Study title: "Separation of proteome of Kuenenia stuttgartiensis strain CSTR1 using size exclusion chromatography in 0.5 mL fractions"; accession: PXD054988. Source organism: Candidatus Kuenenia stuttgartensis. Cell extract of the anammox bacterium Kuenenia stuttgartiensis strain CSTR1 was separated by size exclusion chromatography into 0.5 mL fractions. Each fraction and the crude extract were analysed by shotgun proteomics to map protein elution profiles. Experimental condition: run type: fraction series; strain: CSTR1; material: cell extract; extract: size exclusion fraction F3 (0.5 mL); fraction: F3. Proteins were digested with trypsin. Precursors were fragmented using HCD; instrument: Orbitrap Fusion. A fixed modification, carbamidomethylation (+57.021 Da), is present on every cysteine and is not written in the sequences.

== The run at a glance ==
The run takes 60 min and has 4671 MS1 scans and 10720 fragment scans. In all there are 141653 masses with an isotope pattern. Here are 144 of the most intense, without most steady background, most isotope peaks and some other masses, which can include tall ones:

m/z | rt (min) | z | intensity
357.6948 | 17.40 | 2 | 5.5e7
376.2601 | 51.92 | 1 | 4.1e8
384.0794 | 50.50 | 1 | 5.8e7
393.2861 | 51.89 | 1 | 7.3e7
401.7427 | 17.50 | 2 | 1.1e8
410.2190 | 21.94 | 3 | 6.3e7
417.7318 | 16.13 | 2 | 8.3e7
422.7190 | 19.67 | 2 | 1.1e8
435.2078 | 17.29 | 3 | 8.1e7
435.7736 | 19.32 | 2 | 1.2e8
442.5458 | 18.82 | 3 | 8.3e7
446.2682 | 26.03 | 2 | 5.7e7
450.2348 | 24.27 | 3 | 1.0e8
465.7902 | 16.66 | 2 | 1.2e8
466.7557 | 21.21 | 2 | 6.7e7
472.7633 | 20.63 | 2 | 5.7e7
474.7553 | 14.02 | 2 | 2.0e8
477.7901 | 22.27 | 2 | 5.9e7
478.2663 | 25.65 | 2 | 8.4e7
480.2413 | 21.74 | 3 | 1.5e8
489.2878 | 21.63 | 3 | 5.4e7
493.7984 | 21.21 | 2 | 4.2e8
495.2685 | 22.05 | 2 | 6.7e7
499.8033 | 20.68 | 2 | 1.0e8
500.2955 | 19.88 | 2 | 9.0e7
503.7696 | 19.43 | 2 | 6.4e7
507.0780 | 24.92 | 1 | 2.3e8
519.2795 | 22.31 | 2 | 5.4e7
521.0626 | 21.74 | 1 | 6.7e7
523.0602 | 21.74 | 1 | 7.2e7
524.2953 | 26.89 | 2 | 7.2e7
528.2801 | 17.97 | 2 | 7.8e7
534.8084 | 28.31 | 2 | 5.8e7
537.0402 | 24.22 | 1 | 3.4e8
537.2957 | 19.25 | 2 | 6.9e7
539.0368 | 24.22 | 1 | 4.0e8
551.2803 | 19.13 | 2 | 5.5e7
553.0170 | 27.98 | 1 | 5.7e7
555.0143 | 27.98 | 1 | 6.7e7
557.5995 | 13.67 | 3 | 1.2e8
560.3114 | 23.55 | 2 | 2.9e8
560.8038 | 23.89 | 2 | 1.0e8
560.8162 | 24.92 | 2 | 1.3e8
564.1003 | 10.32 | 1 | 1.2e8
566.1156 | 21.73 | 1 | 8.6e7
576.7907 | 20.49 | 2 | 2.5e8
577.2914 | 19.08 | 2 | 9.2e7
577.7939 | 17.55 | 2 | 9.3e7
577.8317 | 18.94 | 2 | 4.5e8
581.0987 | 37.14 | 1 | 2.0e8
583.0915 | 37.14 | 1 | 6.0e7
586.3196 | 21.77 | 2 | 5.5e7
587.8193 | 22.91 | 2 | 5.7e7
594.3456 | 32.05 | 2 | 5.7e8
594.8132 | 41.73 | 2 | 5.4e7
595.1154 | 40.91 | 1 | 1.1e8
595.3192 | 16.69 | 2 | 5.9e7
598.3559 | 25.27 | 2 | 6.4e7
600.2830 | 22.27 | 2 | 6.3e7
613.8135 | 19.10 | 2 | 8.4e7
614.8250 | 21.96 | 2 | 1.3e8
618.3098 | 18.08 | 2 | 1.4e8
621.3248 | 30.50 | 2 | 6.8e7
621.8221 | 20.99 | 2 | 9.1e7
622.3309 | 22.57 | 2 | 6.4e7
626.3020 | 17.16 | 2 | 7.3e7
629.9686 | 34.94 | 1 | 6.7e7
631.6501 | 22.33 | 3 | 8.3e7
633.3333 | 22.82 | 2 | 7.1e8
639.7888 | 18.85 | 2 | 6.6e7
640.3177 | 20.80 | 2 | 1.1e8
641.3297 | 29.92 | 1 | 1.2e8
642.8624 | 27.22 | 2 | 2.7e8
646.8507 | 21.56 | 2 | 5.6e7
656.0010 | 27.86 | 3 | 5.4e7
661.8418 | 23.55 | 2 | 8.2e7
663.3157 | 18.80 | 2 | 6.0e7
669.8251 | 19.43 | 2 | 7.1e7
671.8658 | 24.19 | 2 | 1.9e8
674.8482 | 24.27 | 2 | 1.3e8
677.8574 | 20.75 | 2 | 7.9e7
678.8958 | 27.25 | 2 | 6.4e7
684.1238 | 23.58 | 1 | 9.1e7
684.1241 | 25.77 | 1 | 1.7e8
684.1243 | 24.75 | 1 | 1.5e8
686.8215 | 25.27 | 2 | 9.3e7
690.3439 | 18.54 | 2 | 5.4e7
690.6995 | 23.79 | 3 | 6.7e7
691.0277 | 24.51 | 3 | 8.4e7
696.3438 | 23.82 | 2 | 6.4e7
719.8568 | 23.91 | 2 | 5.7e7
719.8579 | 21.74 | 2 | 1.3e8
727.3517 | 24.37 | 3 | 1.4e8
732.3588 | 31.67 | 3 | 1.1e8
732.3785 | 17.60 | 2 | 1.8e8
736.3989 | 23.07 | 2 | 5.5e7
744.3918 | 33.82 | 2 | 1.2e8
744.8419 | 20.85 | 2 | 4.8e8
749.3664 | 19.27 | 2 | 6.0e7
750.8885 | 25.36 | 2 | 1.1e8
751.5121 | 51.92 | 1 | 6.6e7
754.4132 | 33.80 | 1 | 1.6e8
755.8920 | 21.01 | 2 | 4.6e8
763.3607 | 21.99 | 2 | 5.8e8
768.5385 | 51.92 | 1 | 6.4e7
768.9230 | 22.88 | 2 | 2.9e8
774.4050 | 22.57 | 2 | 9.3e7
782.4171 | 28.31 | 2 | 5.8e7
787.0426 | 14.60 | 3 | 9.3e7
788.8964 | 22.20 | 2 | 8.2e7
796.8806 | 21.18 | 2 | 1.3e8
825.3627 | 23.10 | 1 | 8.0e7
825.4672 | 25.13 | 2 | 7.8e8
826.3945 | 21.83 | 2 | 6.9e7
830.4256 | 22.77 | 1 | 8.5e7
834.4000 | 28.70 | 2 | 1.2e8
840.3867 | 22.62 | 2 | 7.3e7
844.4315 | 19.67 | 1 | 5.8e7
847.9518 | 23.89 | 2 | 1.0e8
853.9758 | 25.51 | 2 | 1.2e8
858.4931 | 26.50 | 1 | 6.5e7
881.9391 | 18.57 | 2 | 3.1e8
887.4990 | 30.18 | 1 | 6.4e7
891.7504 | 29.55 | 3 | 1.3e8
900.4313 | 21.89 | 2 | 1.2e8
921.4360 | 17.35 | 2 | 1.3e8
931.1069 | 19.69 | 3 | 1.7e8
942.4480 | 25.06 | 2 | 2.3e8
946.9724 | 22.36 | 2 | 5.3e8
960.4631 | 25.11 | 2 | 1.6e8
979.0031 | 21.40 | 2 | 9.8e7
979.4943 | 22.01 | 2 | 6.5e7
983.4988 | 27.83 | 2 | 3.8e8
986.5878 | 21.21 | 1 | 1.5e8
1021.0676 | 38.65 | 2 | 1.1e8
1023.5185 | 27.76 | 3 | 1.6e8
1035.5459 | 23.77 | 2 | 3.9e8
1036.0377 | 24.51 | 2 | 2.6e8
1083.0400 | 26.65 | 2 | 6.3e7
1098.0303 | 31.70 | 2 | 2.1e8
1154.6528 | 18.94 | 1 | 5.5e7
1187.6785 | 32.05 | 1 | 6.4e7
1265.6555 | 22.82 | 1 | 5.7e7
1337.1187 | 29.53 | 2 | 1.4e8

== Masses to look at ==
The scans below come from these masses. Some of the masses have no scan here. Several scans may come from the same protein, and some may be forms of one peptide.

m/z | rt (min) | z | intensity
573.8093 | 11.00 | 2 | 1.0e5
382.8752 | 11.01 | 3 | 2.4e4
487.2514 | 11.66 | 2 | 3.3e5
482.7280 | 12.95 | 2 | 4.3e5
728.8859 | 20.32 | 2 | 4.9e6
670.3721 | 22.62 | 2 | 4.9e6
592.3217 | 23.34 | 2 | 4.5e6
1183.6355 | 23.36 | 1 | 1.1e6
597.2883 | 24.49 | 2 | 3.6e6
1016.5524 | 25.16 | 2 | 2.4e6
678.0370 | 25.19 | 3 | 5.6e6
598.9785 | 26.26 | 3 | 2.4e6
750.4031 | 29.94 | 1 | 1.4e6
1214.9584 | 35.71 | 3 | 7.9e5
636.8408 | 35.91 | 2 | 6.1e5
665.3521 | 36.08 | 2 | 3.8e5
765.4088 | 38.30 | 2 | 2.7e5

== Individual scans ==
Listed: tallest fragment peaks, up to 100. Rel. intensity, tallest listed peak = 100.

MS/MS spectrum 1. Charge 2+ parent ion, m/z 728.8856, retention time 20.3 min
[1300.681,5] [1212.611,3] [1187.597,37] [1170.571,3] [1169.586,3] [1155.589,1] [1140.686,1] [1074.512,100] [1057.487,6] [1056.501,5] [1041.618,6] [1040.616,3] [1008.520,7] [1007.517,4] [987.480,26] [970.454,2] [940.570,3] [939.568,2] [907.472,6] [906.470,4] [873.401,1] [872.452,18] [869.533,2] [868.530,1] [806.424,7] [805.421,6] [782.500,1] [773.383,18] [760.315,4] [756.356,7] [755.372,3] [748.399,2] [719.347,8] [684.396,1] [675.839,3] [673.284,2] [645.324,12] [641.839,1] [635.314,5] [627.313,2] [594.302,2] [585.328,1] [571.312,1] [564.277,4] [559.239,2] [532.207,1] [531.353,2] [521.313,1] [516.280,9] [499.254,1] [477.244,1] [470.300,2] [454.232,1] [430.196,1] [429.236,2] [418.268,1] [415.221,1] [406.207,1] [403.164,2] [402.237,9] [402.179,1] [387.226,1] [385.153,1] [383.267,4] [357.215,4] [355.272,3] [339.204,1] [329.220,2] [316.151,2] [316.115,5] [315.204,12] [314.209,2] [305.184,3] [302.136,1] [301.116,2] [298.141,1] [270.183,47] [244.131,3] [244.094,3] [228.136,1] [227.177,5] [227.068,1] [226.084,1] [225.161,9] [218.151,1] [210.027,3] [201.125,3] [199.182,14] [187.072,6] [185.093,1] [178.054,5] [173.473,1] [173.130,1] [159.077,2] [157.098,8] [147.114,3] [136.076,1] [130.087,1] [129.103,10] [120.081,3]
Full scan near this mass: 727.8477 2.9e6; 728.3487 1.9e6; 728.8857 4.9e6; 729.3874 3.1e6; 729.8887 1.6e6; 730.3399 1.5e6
Putative peptide: GVIISDVQENSPAK (almost certain, 99%)
Source protein: Probable periplasmic serine endoprotease DegP-like (degP, Q1Q2D9, Kuenenia stuttgartiensis)
Interpreted peaks: 1074.512: y10 | 270.183: b3 | 1187.597: y11 | 987.480: y9 | 773.383: y7 | 872.452: y8 | 199.182: II-28 internal | 315.204: y3 | 645.324: y6 | 129.103: a2 | 516.280: y5 | 402.237: y4 | 157.098: b2 | 756.356: y7-17 | 1057.487: y10-17 | 1056.501: y10-18 | 227.177: II internal | 1300.681: y12 | 383.267: b4 | 201.125: y2-17 | 147.114: y1 | 355.272: a4 | 755.372: y7-18 | 1170.571: y11-17 | 244.094: EN internal | 1169.586: y11-18 | 627.313: y6-18 | 970.454: y9-17 | 316.151: ISD internal | 470.300: b5 | 314.209: IIS internal | 429.236: IISD internal | 594.302: y11(2+) | 415.221: ISDV internal | 430.196: SDVQ internal | 499.254: y5-17 | 226.084: EN-18 internal | 218.151: y2 | 130.087: y1-17 | 585.328: b6 | 684.396: b7 | 302.136: SDV internal | 641.839: y12-18(2+) | 298.141: ISD-18 internal | 228.136: VQ internal | 185.093: SP internal

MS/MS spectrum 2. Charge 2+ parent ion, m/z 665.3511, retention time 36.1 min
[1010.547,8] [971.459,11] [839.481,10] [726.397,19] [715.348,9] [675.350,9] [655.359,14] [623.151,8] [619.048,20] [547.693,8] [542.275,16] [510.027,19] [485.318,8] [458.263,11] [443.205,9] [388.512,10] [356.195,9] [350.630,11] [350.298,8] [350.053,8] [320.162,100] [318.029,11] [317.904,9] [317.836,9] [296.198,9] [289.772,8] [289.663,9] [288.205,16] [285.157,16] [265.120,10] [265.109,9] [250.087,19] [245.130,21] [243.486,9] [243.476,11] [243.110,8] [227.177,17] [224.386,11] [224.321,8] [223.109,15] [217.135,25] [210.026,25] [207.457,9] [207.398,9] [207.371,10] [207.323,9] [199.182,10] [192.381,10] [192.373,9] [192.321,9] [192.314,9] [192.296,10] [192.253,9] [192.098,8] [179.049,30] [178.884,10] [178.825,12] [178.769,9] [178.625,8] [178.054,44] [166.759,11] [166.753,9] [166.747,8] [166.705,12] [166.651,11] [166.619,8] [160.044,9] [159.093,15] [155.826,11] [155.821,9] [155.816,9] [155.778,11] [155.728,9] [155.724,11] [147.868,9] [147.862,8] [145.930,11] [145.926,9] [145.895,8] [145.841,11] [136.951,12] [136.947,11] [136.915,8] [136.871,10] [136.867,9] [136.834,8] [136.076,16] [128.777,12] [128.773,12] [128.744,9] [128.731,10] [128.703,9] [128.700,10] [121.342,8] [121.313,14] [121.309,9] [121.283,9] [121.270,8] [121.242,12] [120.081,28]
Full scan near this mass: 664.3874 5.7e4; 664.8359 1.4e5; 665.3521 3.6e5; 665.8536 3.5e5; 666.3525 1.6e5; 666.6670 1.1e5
Putative peptide: VGQWAIAIGNPFG (almost certain, 99%)
Source protein: Probable periplasmic serine endoprotease DegP-like (degP, Q1Q2D9, Kuenenia stuttgartiensis)
Interpreted peaks: 320.162: y3 | 120.081: F immonium | 726.397: b7 | 285.157: b3 | 542.275: b5 | 223.109: y2 | 159.093: W immonium | 655.359: b6 | 839.481: b8 | 675.350: y7 | 356.195: AIGN internal | 443.205: GQWA internal | 1010.547: b10

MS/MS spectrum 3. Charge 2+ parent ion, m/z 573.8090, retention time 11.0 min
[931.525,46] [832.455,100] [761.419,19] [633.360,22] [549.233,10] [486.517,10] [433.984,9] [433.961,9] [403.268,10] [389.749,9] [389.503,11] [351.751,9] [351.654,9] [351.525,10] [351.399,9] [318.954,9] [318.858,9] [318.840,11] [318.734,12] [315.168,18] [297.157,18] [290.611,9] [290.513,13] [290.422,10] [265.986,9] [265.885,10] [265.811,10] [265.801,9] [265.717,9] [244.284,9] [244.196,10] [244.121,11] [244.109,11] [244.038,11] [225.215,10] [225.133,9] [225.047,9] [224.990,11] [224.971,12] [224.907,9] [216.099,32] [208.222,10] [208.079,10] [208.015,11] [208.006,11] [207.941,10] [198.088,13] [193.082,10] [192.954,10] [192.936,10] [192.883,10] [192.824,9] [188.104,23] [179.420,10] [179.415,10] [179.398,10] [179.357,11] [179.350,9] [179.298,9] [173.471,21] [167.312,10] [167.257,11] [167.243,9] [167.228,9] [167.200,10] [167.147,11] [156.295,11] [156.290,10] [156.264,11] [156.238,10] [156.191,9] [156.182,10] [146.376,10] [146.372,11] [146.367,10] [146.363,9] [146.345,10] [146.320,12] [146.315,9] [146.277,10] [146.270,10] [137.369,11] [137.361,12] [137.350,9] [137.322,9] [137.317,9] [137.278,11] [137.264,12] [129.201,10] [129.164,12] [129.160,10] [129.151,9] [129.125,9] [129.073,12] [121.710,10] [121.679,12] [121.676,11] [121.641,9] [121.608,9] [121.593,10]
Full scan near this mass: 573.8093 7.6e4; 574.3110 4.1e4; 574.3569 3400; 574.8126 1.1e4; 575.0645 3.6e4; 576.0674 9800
Putative peptide: NTVAQTEAGKK (almost certain, 99%)
Source protein: Probable periplasmic serine endoprotease DegP-like (degP, Q1Q2D9, Kuenenia stuttgartiensis)
Interpreted peaks: 832.455: y8 | 931.525: y9 | 216.099: b2 | 188.104: a2 | 633.360: y6 | 761.419: y7 | 297.157: b3-18 | 315.168: b3 | 198.088: b2-18 | 403.268: y4

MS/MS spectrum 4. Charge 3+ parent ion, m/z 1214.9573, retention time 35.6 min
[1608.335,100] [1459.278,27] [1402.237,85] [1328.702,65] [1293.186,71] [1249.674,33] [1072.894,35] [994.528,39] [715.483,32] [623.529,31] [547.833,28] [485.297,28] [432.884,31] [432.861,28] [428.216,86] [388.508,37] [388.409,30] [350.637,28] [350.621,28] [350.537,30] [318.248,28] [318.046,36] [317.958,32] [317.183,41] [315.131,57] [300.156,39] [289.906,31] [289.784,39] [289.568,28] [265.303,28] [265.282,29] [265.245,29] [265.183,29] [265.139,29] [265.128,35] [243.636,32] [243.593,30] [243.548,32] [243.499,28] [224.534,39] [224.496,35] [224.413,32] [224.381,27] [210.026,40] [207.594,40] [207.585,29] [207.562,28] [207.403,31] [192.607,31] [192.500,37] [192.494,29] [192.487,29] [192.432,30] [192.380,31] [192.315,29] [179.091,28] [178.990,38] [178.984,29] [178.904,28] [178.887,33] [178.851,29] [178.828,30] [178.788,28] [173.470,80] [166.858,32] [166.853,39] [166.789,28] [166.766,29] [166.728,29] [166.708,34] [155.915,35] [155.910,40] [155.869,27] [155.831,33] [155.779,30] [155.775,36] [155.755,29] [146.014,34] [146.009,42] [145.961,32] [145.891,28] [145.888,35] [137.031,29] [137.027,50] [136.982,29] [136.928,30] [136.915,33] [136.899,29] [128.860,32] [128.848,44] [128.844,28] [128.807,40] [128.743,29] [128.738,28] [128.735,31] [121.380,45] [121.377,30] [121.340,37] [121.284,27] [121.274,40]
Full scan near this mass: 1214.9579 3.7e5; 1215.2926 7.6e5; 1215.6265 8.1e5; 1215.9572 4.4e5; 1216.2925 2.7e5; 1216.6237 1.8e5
Putative peptide: IGEQPSDLFASAPAGTLPEKELGMTVQNITSEIAK (about even, 60%)
Source protein: Probable periplasmic serine endoprotease DegP-like (degP, Q1Q2D9, Kuenenia stuttgartiensis), if the peptide is right
Interpreted peaks: 1608.335: y31(2+) | 428.216: b4 | 1402.237: y27(2+) | 1293.186: y25(2+) | 1328.702: y26(2+) | 300.156: b3 | 994.528: y18(2+) | 1249.674: y24(2+)

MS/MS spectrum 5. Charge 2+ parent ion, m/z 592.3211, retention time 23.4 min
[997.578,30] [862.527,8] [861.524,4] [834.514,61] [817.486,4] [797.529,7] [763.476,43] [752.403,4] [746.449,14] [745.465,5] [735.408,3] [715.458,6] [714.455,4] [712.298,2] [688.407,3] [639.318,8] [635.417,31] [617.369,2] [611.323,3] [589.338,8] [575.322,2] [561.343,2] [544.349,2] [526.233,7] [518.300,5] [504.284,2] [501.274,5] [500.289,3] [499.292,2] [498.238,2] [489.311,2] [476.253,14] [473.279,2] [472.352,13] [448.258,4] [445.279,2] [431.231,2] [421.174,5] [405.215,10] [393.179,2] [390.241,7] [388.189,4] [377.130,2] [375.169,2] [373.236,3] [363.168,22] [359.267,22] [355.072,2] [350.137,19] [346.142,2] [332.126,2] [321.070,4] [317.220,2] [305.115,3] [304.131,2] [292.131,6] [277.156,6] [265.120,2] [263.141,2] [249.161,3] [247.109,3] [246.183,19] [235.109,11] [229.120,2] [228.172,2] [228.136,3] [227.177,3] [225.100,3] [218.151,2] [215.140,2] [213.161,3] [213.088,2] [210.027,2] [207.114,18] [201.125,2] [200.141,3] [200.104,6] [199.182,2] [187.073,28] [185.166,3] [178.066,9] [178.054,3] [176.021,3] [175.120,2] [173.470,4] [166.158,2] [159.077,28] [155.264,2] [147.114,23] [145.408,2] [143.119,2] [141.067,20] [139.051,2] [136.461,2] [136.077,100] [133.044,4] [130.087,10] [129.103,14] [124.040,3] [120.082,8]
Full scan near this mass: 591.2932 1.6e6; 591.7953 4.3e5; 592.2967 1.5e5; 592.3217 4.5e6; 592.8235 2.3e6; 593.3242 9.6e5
Putative peptide: GEYAQYIIVK (almost certain, 99%)
Source protein: Probable periplasmic serine endoprotease DegP-like (degP, Q1Q2D9, Kuenenia stuttgartiensis)
Interpreted peaks: 136.077: Y immonium | 834.514: y7 | 763.476: y6 | 635.417: y5 | 997.578: y8 | 187.073: b2 | 159.077: a2 | 147.114: y1 | 359.267: y3 | 363.168: YAQ internal | 350.137: b3 | 246.183: y2 | 207.114: YA-28 internal | 746.449: y6-17 | 476.253: AQYI internal | 129.103: y1-18 | 472.352: y4 | 235.109: YA internal | 405.215: QYI internal | 130.087: y1-17 | 526.233: YAQY internal | 390.241: YII internal | 200.104: AQ internal | 277.156: YI internal | 292.131: QY internal | 518.300: QYII internal | 421.174: b4 | 817.486: y7-17 | 249.161: YI-28 internal | 185.166: IV-28 internal | 227.177: II internal | 213.161: IV internal | 393.179: a4 | 499.292: y8(2+) | 332.126: b3-18 | 489.311: YIIV internal | 228.172: y2-18 | 199.182: II-28 internal | 712.298: b6

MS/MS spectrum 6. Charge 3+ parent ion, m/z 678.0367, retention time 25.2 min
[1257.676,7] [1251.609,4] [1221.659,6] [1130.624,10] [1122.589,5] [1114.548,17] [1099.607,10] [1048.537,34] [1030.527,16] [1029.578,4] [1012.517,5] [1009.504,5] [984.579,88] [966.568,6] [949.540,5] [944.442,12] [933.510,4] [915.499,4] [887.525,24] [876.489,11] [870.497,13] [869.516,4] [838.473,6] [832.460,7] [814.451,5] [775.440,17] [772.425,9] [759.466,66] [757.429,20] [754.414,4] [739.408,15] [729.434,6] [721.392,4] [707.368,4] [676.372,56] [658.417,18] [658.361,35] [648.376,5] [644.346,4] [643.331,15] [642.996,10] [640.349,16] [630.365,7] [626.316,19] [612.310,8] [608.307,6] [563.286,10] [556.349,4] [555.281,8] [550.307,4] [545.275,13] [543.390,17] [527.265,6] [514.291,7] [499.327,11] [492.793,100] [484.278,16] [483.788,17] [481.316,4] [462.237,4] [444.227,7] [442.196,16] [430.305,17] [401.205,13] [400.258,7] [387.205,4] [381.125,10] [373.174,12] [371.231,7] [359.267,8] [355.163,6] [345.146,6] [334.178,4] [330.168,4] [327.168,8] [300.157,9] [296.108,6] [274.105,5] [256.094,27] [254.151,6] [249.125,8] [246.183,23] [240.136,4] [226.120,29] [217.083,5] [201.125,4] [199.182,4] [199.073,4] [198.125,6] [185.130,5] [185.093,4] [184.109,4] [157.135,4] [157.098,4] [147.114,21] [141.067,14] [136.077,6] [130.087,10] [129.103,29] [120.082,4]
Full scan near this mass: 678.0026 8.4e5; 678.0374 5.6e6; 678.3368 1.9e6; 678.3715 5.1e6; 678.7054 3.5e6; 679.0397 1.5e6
Putative peptide: EFKGTIVGTDPQTDIAIVK (almost certain, 99%)
Source protein: Probable periplasmic serine endoprotease DegP-like (degP, Q1Q2D9, Kuenenia stuttgartiensis)
Interpreted peaks: 492.793: y9(2+) | 984.579: y9 | 759.466: y7 | 676.372: b6 | 658.361: b6-18 | 1048.537: b10 | 129.103: y1-18 | 226.120: PQ internal | 256.094: GTD-18 internal | 887.525: y8 | 246.183: y2 | 147.114: y1 | 757.429: b7-18 | 626.316: PQTDIA internal | 658.417: y6 | 543.390: y5 | 483.788: y9-18(2+) | 775.440: b7 | 430.305: y4 | 442.196: TDPQ internal | 1030.527: b10-18 | 484.278: y9-17(2+) | 545.275: b5-18 | 870.497: y8-17 | 401.205: TDIA internal | 373.174: VGTD internal | 563.286: b5 | 1099.607: y10 | 130.087: y1-17 | 300.157: DIA internal | 555.281: PQTDI internal | 249.125: a2 | 359.267: y3 | 327.168: PQT internal | 444.227: b4-18 | 400.258: KGTI internal | 371.231: y7-18(2+) | 1257.676: y12 | 832.460: b8 | 198.125: PQ-28 internal | 966.568: y9-18 | 217.083: TD internal | 274.105: GTD internal | 814.451: y16(2+) | 185.130: IA internal | 648.376: a6 | 157.135: IA-28 internal | 462.237: b4 | 199.073: TD-18 internal | 387.205: b3-18 | 869.516: y8-18 | 933.510: b9 | 550.307: y10(2+) | 157.098: VG internal | 915.499: b9-18 | 120.082: F immonium | 330.168: TDI internal

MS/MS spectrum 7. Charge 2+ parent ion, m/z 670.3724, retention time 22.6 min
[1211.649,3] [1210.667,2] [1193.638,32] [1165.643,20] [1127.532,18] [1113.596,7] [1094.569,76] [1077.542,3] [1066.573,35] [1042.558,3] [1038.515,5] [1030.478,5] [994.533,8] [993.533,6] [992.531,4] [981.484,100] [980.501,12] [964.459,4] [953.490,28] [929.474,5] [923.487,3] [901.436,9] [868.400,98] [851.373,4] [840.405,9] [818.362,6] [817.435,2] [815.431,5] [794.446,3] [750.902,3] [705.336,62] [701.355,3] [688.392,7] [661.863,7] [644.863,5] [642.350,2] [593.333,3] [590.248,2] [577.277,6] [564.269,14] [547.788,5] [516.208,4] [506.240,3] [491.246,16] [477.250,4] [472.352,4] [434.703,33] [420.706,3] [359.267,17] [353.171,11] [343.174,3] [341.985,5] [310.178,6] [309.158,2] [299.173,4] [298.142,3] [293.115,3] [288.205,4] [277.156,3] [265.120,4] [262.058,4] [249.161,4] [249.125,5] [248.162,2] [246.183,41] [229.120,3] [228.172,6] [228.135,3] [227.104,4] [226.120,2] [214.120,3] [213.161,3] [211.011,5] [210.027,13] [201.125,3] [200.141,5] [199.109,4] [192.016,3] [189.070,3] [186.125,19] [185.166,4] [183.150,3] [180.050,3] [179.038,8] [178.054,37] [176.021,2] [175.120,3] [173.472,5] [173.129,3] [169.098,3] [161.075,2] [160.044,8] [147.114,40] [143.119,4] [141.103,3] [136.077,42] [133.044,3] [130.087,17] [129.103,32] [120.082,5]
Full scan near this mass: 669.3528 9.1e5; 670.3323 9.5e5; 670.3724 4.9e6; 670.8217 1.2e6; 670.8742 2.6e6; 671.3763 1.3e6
Relative to scan 5, this peptide measures about 156.10 Da heavier. The peaks in common include scan 5's y1, y2, y3 and y4. Moved by the same mass: that scan's b2 to 343.174 (b3 here), b3 to 506.240 (b4 here), b4 to 577.277 (b5 here), b6 to 868.400 (b7 here).
Putative peptide: RGEYAQYIIVK (almost certain, 99%)
Source protein: Probable periplasmic serine endoprotease DegP-like (degP, Q1Q2D9, Kuenenia stuttgartiensis)
Interpreted peaks: 981.484: b8 | 868.400: b7 | 1094.569: b9 | 705.336: b6 | 136.077: Y immonium | 246.183: y2 | 147.114: y1 | 1066.573: a9 | 434.703: b7(2+) | 1193.638: b10 | 129.103: y1-18 | 953.490: a8 | 1165.643: a10 | 359.267: y3 | 130.087: y1-17 | 491.246: b8(2+) | 353.171: b6(2+) | 840.405: a7 | 661.863: parent-17(2+) | 577.277: b5 | 228.172: y2-18 | 547.788: b9(2+) | 851.373: b7-17 | 249.161: YI-28 internal | 964.459: b8-17 | 265.120: EY-28 internal | 472.352: y4 | 185.166: IV-28 internal | 293.115: EY internal | 343.174: b3 | 1077.542: b9-17 | 277.156: YI internal | 213.161: IV internal | 506.240: b4

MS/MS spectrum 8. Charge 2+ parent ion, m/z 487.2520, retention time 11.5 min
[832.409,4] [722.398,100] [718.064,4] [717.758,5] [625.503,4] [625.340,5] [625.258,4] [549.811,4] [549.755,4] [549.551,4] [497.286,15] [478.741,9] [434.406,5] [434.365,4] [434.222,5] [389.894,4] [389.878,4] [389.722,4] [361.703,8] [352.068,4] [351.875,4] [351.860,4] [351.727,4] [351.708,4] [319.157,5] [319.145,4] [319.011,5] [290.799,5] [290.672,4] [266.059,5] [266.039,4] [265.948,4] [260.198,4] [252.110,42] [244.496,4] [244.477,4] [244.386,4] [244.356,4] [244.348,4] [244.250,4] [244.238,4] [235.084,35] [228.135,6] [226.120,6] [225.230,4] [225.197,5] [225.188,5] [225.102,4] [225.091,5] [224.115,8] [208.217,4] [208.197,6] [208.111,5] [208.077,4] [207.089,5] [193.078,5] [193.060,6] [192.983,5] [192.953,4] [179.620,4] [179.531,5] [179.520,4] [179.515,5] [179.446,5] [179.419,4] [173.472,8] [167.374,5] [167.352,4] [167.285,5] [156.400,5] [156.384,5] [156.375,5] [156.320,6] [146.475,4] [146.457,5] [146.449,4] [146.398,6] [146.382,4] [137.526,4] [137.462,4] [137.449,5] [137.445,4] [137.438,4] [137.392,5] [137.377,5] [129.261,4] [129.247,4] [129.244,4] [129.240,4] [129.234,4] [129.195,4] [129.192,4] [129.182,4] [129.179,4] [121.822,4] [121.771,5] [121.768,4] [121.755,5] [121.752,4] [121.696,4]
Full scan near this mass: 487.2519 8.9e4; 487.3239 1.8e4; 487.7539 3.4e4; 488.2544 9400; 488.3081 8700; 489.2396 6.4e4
Putative peptide: unassigned

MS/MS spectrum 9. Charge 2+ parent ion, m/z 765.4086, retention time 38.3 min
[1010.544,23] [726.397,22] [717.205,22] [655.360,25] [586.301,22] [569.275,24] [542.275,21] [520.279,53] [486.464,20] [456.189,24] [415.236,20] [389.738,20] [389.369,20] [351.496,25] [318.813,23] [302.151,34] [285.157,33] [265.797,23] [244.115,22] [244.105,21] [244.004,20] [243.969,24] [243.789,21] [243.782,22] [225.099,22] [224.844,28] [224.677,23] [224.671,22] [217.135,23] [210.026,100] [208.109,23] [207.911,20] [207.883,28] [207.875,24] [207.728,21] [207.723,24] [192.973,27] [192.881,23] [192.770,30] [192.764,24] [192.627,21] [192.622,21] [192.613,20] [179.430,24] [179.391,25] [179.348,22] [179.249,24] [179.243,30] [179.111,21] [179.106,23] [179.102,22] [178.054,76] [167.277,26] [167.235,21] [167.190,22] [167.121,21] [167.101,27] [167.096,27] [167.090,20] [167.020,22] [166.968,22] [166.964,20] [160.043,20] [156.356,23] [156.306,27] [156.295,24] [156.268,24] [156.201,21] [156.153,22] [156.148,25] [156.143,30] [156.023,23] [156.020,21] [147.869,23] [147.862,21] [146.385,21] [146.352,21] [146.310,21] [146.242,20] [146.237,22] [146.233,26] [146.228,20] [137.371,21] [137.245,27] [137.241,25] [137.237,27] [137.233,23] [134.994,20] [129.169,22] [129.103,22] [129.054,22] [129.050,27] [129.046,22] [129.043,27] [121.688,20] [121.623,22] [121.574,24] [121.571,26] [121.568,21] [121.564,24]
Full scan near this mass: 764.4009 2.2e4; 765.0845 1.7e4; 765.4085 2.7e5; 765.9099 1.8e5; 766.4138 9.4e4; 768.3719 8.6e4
Against scan 2, this peptide measures about 200.12 Da heavier. Shared peaks include scan 2's b3, b5, b6, b7 and b10. Shifted by that mass: that scan's y3 to 520.279 (y5 here).
Putative peptide: VGQWAIAIGNPFGLS (more likely than not, 70%)
Source protein: Probable periplasmic serine endoprotease DegP-like (degP, Q1Q2D9, Kuenenia stuttgartiensis), if the peptide is right
Interpreted peaks: 520.279: y5 | 285.157: b3 | 655.360: b6 | 1010.544: b10 | 726.397: b7 | 129.103: a2 | 542.275: b5

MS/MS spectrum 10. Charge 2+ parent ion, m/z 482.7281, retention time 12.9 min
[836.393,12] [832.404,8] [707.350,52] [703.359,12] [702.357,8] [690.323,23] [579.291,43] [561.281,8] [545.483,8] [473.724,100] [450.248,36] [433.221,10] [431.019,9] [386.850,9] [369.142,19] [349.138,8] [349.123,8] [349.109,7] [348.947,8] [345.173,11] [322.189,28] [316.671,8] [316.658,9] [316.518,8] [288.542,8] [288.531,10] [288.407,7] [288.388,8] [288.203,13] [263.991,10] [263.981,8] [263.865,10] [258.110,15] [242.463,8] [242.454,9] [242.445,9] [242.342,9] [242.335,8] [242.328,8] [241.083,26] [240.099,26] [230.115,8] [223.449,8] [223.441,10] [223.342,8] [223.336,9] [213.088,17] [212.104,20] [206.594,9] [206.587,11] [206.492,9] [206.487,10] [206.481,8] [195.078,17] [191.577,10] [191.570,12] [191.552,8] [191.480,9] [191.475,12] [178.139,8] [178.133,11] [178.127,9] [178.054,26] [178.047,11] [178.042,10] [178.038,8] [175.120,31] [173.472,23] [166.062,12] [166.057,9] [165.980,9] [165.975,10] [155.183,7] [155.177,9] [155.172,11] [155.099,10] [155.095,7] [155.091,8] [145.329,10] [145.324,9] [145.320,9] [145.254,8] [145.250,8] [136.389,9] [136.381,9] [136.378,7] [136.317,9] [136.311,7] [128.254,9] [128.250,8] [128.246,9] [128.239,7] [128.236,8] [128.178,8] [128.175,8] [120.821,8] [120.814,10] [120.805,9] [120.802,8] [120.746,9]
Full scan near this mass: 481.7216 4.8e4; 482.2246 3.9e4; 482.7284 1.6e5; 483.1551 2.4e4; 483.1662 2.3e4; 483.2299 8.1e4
Putative peptide: QEQEQFR (almost certain, 99%)
Source protein: Probable periplasmic serine endoprotease DegP-like (degP, Q1Q2D9, Kuenenia stuttgartiensis)
Interpreted peaks: 473.724: parent-18(2+) | 707.350: y5 | 579.291: y4 | 450.248: y3 | 175.120: y1 | 322.189: y2 | 240.099: b2-18 | 241.083: b2-17 | 690.323: y5-17 | 369.142: b3-17 | 258.110: b2 | 836.393: y6 | 345.173: y5-18(2+) | 433.221: y3-17 | 230.115: a2 | 561.281: y4-18

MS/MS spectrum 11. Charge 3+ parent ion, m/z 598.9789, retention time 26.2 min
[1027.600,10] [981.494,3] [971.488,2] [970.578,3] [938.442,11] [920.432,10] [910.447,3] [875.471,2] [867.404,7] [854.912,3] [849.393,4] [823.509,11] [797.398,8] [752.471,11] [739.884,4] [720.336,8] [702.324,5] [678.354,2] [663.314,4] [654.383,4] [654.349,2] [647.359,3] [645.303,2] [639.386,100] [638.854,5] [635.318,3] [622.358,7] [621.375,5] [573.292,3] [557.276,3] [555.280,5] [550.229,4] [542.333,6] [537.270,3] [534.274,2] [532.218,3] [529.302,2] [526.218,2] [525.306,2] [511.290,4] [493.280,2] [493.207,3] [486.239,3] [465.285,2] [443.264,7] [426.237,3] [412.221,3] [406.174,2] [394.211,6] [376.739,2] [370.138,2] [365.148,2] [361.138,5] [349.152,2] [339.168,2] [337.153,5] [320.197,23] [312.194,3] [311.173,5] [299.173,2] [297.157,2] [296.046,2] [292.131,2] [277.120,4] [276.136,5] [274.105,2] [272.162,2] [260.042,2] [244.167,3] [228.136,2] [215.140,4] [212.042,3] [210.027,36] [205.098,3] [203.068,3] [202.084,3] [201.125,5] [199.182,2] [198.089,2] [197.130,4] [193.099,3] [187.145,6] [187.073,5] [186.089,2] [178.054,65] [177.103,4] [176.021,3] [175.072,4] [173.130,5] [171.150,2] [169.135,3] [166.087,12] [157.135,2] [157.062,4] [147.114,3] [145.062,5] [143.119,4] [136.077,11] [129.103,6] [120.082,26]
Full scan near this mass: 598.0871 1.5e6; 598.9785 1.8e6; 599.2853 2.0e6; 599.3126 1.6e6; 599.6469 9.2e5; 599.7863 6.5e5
Putative peptide: unassigned

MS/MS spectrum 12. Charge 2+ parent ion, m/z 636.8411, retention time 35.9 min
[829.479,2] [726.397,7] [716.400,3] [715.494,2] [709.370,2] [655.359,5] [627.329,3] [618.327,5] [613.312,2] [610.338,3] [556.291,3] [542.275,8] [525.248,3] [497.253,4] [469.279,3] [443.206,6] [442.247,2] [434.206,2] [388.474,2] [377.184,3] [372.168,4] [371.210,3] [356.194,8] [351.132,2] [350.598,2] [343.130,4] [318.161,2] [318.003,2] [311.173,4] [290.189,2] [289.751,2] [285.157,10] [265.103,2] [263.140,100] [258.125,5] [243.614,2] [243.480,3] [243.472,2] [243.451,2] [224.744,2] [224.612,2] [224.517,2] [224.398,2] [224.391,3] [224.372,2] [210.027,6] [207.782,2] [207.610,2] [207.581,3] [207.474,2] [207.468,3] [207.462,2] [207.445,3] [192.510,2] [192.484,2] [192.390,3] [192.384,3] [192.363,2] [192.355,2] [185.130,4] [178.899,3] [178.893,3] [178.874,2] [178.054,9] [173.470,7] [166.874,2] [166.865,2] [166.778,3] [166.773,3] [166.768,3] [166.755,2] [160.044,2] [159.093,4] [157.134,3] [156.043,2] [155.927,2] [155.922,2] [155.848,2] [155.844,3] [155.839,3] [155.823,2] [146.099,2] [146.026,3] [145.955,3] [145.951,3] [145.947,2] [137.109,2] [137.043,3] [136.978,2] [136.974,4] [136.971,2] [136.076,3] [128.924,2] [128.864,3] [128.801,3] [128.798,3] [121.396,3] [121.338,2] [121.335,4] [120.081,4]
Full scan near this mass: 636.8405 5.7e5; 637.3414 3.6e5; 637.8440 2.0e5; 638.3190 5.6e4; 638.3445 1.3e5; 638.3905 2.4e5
Relative to scan 2, the neutral mass is about 57.02 Da lighter. The peaks in common include that scan's b3, b5, b6 and b7. Moved by the same mass: that scan's y3 to 263.140 (y2 here), y7 to 618.327 (y6 here).
Putative peptide: VGQWAIAIGNPF (almost certain, 98%)
Source protein: Probable periplasmic serine endoprotease DegP-like (degP, Q1Q2D9, Kuenenia stuttgartiensis)
Interpreted peaks: 263.140: y2 | 285.157: b3 | 356.194: AIGN internal | 542.275: b5 | 726.397: b7 | 443.206: GQWA internal | 655.359: b6 | 618.327: y6 | 120.081: F immonium | 159.093: W immonium | 372.168: GQW internal | 525.248: b5-17 | 371.210: WAI internal | 377.184: y3 | 434.206: y4 | 709.370: b7-17 | 442.247: WAIA internal

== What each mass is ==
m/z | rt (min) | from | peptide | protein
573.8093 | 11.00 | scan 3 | NTVAQTEAGKK | degP
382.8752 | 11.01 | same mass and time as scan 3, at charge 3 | NTVAQTEAGKK | degP
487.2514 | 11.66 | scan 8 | not assigned | -
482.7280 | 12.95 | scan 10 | QEQEQFR | degP
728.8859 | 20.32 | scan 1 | GVIISDVQENSPAK | degP
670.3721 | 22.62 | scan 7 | RGEYAQYIIVK | degP
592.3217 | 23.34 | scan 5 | GEYAQYIIVK | degP
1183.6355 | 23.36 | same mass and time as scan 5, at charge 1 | GEYAQYIIVK | degP
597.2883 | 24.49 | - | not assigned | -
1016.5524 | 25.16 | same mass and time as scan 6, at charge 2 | EFKGTIVGTDPQTDIAIVK | degP
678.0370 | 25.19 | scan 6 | EFKGTIVGTDPQTDIAIVK | degP
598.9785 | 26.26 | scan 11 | not assigned | -
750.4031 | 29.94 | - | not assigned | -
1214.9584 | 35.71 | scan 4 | IGEQPSDLFASAPAGTLPEKELGMTVQNITSEIAK (uncertain) | degP, if the peptide is right
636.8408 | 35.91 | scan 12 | VGQWAIAIGNPF | degP
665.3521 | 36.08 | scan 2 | VGQWAIAIGNPFG | degP
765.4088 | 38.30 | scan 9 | VGQWAIAIGNPFGLS (uncertain) | degP, if the peptide is right

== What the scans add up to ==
- Scans 1, 2, 3, 5, 6, 7, 10 and 12: 8 peptides of Probable periplasmic serine endoprotease DegP-like (degP, Q1Q2D9, Kuenenia stuttgartiensis). These scans cover residues 98-104, 168-186, 205-217, 332-345, 371-381 and 498-508 of its 512 residues. Scans 4 and 9 may belong here too.